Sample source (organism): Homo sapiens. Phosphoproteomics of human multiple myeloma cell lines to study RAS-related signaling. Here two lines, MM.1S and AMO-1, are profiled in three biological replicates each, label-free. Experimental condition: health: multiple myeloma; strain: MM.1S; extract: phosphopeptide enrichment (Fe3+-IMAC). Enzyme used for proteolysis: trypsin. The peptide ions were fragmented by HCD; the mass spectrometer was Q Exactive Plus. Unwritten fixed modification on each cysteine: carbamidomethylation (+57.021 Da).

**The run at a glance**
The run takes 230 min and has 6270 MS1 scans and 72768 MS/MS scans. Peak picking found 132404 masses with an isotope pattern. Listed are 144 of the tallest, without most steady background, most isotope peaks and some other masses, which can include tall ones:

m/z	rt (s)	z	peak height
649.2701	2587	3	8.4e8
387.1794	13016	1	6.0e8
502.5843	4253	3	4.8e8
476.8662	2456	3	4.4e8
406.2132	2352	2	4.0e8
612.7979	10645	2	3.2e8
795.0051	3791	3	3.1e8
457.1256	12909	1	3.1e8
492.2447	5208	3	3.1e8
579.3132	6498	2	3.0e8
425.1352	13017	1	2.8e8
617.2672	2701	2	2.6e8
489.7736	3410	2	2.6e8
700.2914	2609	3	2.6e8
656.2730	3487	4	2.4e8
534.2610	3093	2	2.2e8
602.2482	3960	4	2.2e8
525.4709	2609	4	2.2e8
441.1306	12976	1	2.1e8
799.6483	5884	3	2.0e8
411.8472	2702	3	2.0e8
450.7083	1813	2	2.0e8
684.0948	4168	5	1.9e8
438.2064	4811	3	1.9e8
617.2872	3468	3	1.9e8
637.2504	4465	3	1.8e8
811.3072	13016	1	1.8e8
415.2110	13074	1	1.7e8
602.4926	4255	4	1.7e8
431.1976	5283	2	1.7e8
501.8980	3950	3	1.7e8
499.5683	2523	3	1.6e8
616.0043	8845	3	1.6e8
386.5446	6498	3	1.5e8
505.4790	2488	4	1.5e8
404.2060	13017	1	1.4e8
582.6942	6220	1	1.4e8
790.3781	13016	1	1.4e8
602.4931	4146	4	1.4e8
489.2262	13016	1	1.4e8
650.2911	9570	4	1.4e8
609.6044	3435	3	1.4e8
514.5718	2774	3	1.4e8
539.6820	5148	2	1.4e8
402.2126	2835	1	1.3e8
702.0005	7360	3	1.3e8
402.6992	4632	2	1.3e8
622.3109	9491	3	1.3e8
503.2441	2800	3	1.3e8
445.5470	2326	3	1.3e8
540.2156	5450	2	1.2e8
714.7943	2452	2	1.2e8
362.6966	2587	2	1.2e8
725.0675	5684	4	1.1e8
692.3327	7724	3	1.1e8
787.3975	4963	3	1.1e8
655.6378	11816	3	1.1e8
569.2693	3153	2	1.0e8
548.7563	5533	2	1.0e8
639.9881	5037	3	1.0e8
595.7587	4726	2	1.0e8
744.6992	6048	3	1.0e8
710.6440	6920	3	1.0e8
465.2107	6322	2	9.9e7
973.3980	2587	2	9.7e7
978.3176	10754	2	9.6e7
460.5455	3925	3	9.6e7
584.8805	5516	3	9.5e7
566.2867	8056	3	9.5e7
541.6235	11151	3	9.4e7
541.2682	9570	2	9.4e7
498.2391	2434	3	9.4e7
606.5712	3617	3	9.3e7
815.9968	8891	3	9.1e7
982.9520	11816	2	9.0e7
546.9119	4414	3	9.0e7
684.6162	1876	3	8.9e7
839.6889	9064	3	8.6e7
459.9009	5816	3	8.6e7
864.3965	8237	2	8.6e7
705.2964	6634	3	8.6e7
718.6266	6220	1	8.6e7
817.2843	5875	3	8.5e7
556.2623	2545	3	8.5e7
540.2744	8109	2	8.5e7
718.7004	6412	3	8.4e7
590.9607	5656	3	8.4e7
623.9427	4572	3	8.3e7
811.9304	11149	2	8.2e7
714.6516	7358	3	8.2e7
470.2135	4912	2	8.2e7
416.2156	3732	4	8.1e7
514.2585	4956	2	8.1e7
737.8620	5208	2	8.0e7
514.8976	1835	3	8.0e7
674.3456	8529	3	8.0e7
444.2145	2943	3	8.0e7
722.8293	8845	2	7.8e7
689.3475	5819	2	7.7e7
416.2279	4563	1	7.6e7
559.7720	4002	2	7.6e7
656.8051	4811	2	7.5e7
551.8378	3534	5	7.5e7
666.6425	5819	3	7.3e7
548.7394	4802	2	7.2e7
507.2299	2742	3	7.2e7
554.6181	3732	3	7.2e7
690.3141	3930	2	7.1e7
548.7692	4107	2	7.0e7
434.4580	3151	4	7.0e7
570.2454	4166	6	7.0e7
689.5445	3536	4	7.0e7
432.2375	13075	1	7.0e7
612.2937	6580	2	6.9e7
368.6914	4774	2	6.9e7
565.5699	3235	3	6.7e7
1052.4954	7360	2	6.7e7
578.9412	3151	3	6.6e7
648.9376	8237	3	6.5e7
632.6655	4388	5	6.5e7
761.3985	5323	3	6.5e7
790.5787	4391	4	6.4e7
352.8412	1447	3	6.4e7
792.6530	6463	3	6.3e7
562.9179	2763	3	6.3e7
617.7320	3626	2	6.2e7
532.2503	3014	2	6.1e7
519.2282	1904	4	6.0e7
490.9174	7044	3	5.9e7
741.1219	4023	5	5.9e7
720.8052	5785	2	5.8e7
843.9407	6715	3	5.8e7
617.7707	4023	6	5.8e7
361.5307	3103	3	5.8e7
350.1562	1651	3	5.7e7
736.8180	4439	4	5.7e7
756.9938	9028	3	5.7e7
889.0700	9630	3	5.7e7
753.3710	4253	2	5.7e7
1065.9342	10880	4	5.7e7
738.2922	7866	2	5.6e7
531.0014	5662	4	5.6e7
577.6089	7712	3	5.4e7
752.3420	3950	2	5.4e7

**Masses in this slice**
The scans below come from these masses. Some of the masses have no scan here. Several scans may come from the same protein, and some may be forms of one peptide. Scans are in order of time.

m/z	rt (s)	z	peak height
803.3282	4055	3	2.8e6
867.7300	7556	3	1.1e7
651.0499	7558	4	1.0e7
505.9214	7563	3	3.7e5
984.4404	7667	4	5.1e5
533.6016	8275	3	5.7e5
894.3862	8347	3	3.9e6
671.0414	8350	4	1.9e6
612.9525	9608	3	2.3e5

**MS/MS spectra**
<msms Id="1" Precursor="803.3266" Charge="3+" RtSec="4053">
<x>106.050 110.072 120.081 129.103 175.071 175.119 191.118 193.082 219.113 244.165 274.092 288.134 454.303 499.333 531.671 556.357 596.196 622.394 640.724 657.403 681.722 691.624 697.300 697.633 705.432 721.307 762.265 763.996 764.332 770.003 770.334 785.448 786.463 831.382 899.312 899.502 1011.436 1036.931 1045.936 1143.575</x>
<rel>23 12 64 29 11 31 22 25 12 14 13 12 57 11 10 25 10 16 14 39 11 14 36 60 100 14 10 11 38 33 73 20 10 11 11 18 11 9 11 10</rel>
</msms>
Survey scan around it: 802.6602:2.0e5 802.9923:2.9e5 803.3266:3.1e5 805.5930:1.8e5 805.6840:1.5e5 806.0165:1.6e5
Call: not identified

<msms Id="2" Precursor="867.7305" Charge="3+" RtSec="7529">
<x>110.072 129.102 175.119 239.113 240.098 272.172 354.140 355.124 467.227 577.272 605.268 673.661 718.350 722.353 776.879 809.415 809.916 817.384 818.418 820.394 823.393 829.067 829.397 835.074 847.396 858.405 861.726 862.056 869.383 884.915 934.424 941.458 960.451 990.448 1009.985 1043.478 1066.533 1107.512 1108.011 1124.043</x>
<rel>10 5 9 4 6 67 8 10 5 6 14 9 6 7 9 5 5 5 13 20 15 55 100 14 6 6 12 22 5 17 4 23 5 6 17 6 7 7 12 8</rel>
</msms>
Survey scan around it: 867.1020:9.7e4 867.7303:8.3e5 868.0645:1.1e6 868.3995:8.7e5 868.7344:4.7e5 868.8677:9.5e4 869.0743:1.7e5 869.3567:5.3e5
Call: QQDLHLESPQRQPEYSPES[+79.9663]PR (prob. 80%); alternatively QQDLHLESPQRQPEYS[+79.9663]PESPR (prob. 20%)
These differ only in where the modification sits.
Peak identities (best match): y1 175.12 | y2 272.17 | y14^2 869.38 | y16^2 990.45 | y7-H3PO4 817.38 | y9-H3PO4 1043.48 | y13-H3PO4^2 776.88 | y14-H3PO4^2 820.39 | y15-H3PO4^2 884.92 | y16-H3PO4^2 941.46 | y17-H3PO4^2 1009.99 | y18-H3PO4^2 1066.53 | y19-H3PO4^2 1124.04 | b2-H2O 239.11 | b2-NH3 240.10 | b3-H2O 354.14 | b3-NH3 355.12 | b4-H2O 467.23 | b5-NH3 605.27 | b6-NH3 718.35 | b7-NH3 847.40 | b8-NH3 934.42 | b12-NH3^2 722.35 | b16-NH3^2 960.45 | prec-H3PO4^3 835.07 | prec-H2O^3 861.73 | prec-NH3^3 862.06 | imm. H 110.07

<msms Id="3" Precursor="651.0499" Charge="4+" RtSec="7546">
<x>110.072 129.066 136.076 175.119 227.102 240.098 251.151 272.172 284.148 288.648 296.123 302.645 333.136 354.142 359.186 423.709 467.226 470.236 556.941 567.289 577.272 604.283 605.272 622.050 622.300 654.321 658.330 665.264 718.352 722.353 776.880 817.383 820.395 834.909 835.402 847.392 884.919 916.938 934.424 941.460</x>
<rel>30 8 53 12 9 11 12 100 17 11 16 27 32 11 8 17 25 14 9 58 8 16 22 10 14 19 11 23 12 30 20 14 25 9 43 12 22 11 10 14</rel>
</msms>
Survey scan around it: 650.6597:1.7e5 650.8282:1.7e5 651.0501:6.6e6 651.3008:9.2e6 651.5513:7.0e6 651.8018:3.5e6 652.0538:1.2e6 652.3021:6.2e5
Call: QQDLHLESPQRQPEYSPES[+79.9663]PR (prob. 99%)
Peak identities: y1 175.12 | y2 272.17 | y5 665.26 | y5^2 333.14 | b5 622.30 | y4-H3PO4 470.24 | y5-H3PO4 567.29 | y5-H3PO4^2 284.15 | y6-H3PO4 654.32 | y7-H3PO4 817.38 | y13-H3PO4^2 776.88 | y14-H3PO4^2 820.40 | y15-H3PO4^2 884.92 | y16-H3PO4^2 941.46 | b2-NH3 240.10 | b3-H2O 354.14 | b4-H2O 467.23 | b5-H2O 604.28 | b5-NH3 605.27 | b5-H2O^2 302.65 | b6-NH3 718.35 | b6-H2O^2 359.19 | b7-NH3 847.39 | b7-H2O^2 423.71 | b8-NH3 934.42 | b12-NH3^2 722.35 | b14-H2O^2 834.91 | b14-NH3^2 835.40 | b15-NH3^2 916.94 | internal PE 227.10 | internal LH 251.15 | imm. H 110.07 | imm. Y 136.08

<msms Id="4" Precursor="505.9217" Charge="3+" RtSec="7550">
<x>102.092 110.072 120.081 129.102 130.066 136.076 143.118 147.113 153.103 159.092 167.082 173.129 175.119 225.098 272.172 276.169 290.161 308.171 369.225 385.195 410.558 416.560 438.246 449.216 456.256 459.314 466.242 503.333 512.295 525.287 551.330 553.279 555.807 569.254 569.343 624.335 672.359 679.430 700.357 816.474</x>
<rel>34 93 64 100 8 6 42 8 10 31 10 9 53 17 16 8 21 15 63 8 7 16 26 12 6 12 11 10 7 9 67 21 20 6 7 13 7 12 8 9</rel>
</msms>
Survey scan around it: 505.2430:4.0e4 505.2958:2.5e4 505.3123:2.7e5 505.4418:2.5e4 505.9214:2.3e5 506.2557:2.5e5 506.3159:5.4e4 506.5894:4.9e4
Call: GIHSGTWKLS[+79.9663]PPR (prob. 99%)
Peak identities: y1 175.12 | y2 272.17 | y3 369.23 | y11^3 449.22 | b3 308.17 | y4-H3PO4 438.25 | y5-H3PO4 551.33 | y5-H3PO4^2 276.17 | y6-H3PO4 679.43 | y9-H3PO4^2 512.30 | y10-H3PO4^2 555.81 | y11-H3PO4^2 624.34 | b2-H2O 153.10 | b3-H2O 290.16 | a2 143.12 | internal HS 225.10 | imm. H 110.07 | imm. W 159.09

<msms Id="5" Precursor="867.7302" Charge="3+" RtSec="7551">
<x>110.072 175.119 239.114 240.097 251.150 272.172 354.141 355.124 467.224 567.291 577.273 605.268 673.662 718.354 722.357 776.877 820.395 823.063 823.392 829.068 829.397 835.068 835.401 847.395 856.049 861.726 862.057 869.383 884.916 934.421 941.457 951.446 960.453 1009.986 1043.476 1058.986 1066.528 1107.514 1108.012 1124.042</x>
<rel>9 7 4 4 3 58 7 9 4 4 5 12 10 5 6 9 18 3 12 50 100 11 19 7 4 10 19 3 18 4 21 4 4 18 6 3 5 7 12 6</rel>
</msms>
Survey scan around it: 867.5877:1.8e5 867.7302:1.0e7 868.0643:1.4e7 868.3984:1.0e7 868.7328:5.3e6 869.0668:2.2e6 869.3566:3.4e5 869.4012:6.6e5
Call: QQDLHLESPQRQPEYSPES[+79.9663]PR (prob. 90%); alternatively QQDLHLESPQRQPEYS[+79.9663]PESPR (prob. 10%)
These differ only in where the modification sits.
Peak identities (best match): y1 175.12 | y2 272.17 | y14^2 869.38 | b8 951.45 | y5-H3PO4 567.29 | y9-H3PO4 1043.48 | y13-H3PO4^2 776.88 | y14-H3PO4^2 820.40 | y15-H3PO4^2 884.92 | y16-H3PO4^2 941.46 | y17-H3PO4^2 1009.99 | y18-H3PO4^2 1066.53 | y19-H3PO4^2 1124.04 | b2-H2O 239.11 | b2-NH3 240.10 | b3-H2O 354.14 | b3-NH3 355.12 | b4-H2O 467.22 | b5-NH3 605.27 | b6-NH3 718.35 | b7-NH3 847.40 | b8-NH3 934.42 | b12-NH3^2 722.36 | b14-NH3^2 835.40 | b16-NH3^2 960.45 | prec-H3PO4^3 835.07 | prec-H2O^3 861.73 | prec-NH3^3 862.06 | internal LH 251.15 | imm. H 110.07

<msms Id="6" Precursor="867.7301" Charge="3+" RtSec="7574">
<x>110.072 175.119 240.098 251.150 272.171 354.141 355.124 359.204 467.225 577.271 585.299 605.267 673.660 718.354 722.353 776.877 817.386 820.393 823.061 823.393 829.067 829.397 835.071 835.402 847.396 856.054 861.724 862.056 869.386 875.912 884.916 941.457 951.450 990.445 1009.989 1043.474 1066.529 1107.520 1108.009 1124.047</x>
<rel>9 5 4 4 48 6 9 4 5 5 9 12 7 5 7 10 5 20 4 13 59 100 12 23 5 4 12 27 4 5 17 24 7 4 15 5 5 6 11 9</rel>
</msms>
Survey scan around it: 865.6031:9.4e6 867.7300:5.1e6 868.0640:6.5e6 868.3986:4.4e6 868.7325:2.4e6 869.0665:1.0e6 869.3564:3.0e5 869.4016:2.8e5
Same precursor as scan 5 and at about the same time. A modification may sit on another residue here, which would move the fragments between the two sites. Recurring here: that scan's b8, y1, y2 and y14^2.
Call: QQDLHLESPQRQPEYS[+79.9663]PESPR (prob. 98%)
Peak identities: y1 175.12 | y2 272.17 | y3 359.20 | y5 585.30 | y14^2 869.39 | y16^2 990.45 | b8 951.45 | y7-H3PO4 817.39 | y9-H3PO4 1043.47 | y13-H3PO4^2 776.88 | y14-H3PO4^2 820.39 | y15-H3PO4^2 884.92 | y16-H3PO4^2 941.46 | y17-H3PO4^2 1009.99 | y18-H3PO4^2 1066.53 | y19-H3PO4^2 1124.05 | b2-NH3 240.10 | b3-H2O 354.14 | b3-NH3 355.12 | b4-H2O 467.23 | b5-NH3 605.27 | b6-NH3 718.35 | b7-NH3 847.40 | b12-NH3^2 722.35 | b14-NH3^2 835.40 | prec-H3PO4^3 835.07 | prec-H2O^3 861.72 | prec-NH3^3 862.06 | internal LH 251.15 | imm. H 110.07

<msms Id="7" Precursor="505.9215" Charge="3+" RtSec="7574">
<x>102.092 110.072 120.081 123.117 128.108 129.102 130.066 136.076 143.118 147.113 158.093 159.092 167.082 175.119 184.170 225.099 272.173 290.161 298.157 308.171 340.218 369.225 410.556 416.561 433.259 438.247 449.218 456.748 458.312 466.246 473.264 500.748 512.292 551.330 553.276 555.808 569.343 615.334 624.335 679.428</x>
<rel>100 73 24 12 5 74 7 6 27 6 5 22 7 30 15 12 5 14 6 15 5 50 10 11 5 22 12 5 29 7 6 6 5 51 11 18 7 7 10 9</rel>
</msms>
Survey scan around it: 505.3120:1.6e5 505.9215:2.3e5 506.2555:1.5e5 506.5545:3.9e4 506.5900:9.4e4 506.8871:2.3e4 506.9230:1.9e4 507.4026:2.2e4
Same precursor as scan 4 and at about the same time. Shared peaks include that scan's b3, y1, y2, y3 and y11^3.
Call: GIHSGTWKLS[+79.9663]PPR (prob. 99%)
Peak identities: y1 175.12 | y2 272.17 | y3 369.23 | y11^3 449.22 | b3 308.17 | b6 553.28 | y1-NH3 158.09 | y4-H3PO4 438.25 | y5-H3PO4 551.33 | y6-H3PO4 679.43 | y6-H3PO4^2 340.22 | y7-H3PO4^2 433.26 | y9-H3PO4^2 512.29 | y10-H3PO4^2 555.81 | y11-H3PO4^2 624.34 | b3-H2O 290.16 | a2 143.12 | prec-H3PO4^3 473.26 | internal HS 225.10 | imm. H 110.07 | imm. W 159.09

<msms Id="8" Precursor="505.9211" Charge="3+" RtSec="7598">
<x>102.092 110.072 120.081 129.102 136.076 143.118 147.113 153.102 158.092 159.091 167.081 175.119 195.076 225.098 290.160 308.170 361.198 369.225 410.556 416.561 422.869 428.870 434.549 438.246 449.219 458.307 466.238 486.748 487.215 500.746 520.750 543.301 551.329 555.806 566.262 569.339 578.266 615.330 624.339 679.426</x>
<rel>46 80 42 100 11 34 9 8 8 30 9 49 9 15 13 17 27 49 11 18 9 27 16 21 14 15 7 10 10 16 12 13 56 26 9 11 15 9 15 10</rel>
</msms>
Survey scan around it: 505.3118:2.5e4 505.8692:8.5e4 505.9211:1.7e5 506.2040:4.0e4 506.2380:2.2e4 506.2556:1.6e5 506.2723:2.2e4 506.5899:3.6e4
The same precursor as scan 7 and at about the same time. The peaks in common include scan 7's b3, y1, y3 and y11^3.
Call: GIHSGTWKLS[+79.9663]PPR (prob. 99%)
Peak identities: y1 175.12 | y3 369.23 | y11^3 449.22 | b3 308.17 | y1-NH3 158.09 | y4-H3PO4 438.25 | y5-H3PO4 551.33 | y6-H3PO4 679.43 | y10-H3PO4^2 555.81 | y11-H3PO4^2 624.34 | b2-H2O 153.10 | b3-H2O 290.16 | a2 143.12 | internal HS 225.10 | imm. H 110.07 | imm. W 159.09

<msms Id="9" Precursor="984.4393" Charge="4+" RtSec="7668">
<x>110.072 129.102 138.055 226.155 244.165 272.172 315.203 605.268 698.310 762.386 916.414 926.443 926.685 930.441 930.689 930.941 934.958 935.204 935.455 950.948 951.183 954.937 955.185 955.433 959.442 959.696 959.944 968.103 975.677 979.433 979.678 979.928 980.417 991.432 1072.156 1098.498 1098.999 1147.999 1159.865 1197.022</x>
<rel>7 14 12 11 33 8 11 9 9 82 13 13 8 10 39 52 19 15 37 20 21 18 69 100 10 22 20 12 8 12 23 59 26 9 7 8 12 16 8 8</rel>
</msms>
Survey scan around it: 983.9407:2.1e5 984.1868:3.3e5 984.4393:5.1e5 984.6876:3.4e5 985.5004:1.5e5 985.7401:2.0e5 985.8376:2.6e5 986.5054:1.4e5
Call: QQDLHLES[+79.9663]PQRQPEYSPES[+79.9663]PRCQPKPSEEAPK at M+2 (prob. 35%); alternatively QQDLHLESPQRQPEYS[+79.9663]PES[+79.9663]PRCQPKPSEEAPK at M+2 (prob. 15%)
These differ only in where the modification sits.
Peak identities (best match): y2 244.17 | y3 315.20 | y13^2 762.39 | y20^2 1197.02 | y24^3 968.10 | y1-H2O 129.10 | y2-H2O 226.16 | b5-NH3 605.27 | b11-NH3^2 698.31 | prec-H3PO4^4 959.44 | prec-H2O^4 979.43 | prec-NH3^4 979.68 | imm. H 110.07 | prec-H3PO4^4 13C 959.70 | prec-H3PO4^4 13C2 959.94 | prec-NH3^4 13C 979.93

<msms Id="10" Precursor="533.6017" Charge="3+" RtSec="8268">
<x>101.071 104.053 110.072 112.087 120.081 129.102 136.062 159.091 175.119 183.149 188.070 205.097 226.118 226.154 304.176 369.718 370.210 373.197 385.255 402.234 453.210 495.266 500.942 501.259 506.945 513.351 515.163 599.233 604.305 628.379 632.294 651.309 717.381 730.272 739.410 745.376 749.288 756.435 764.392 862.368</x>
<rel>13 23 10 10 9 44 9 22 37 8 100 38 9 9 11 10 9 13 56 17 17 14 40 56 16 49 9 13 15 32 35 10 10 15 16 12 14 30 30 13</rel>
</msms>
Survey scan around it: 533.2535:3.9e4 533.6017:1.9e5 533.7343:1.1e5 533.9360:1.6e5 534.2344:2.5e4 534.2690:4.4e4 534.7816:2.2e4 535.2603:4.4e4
Call: RFS[+79.9663]QMLQDKPLR (prob. 99%)
Peak identities: y1 175.12 | y3 385.26 | y4 513.35 | y5 628.38 | y6 756.44 | b2 304.18 | b4 599.23 | b5 730.27 | y6-NH3 739.41 | y6-H2O^2 369.72 | y6-NH3^2 370.21 | b3-H3PO4 373.20 | b4-H3PO4 501.26 | b5-H3PO4 632.29 | b6-H3PO4 745.38 | prec-H3PO4^3 500.94 | internal KP 226.15 | imm. Q 101.07 | imm. M 104.05 | imm. R-NH3 112.09 | imm. F 120.08

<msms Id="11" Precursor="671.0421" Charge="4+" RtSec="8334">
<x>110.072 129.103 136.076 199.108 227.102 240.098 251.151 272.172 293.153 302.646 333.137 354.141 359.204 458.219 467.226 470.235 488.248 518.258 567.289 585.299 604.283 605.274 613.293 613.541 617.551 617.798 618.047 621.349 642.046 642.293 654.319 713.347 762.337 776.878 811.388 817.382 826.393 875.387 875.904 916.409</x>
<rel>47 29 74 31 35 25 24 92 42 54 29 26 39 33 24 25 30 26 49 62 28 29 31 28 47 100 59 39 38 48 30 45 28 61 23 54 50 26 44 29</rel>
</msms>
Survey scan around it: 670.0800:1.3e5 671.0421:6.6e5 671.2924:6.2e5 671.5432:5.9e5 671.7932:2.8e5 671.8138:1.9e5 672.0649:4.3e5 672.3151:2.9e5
Against scan 6, the neutral mass is about 79.97 Da heavier. The peaks in common include that scan's y2, y3 and y5.
Call: QQDLHLES[+79.9663]PQRQPEYS[+79.9663]PESPR (prob. 90%)
Peak identities: y2 272.17 | y3 359.20 | y4 488.25 | y5 585.30 | y5^2 293.15 | y4-H2O 470.24 | y5-H2O 567.29 | y6-H3PO4 654.32 | y7-H3PO4 817.38 | y13-H3PO4^2 776.88 | b2-NH3 240.10 | b3-H2O 354.14 | b4-H2O 467.23 | b5-H2O 604.28 | b5-NH3 605.27 | b5-H2O^2 302.65 | b12-NH3^2 762.34 | b14-NH3^2 875.39 | internal PE-CO 199.11 | internal PE 227.10 | internal LH 251.15 | imm. H 110.07 | imm. Y 136.08

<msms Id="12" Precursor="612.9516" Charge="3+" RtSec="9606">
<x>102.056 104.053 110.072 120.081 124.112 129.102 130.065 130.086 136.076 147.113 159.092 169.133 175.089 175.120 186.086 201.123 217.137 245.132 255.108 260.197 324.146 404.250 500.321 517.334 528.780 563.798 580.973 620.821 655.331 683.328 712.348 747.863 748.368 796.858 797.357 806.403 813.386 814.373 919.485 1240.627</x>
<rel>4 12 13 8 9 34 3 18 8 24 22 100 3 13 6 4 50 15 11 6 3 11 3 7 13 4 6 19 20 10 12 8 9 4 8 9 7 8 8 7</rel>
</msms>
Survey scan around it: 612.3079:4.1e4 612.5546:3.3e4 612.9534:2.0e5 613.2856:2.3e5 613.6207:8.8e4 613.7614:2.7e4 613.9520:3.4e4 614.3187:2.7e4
Call: LMANS[+79.9663]PSHLCEIGSLK (prob. 99%)
Peak identities: y1 147.11 | y2 260.20 | y4 404.25 | y5 517.33 | y7 806.40 | y8 919.49 | y9^2 528.78 | y11 1240.63 | y11^2 620.82 | y14^2 796.86 | b2 245.13 | y1-H2O 129.10 | y1-NH3 130.09 | y12-H3PO4^2 655.33 | y13-H3PO4^2 712.35 | y14-H3PO4^2 747.86 | y15-H3PO4^2 813.39 | a2 217.14 | internal AN 186.09 | internal SL 201.12 | imm. E 102.06 | imm. M 104.05 | imm. H 110.07 | y14-H3PO4^2 13C 748.37

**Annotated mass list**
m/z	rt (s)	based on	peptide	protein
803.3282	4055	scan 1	unknown	-
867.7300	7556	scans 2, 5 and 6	QQDLHLESPQRQPEYS[+79.9663]PESPR	CCDC86
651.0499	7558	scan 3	QQDLHLESPQRQPEYSPES[+79.9663]PR	CCDC86
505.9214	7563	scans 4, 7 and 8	GIHSGTWKLS[+79.9663]PPR	SETBP1
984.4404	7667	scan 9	QQDLHLES[+79.9663]PQRQPEYSPES[+79.9663]PRCQPKPSEEAPK at M+2 (only a guess)	CCDC86, if the peptide is right
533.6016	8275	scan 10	RFS[+79.9663]QMLQDKPLR	CCDC86
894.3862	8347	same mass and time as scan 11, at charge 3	QQDLHLES[+79.9663]PQRQPEYS[+79.9663]PESPR	CCDC86
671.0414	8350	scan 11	QQDLHLES[+79.9663]PQRQPEYS[+79.9663]PESPR	CCDC86
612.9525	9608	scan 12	LMANS[+79.9663]PSHLCEIGSLK	SETBP1

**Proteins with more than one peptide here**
- Scans 2, 3, 5, 6, 10 and 11: 2 peptides of Coiled-coil domain-containing protein 86 (CCDC86, Q9H6F5). These scans cover residues 95-115 and 253-264 of its 360 residues. Scan 9 may belong here too.
- Scans 4, 7, 8 and 12: 2 peptides of SET-binding protein (SETBP1, Q9Y6X0). These scans cover residues 821-849 of its 1596 residues.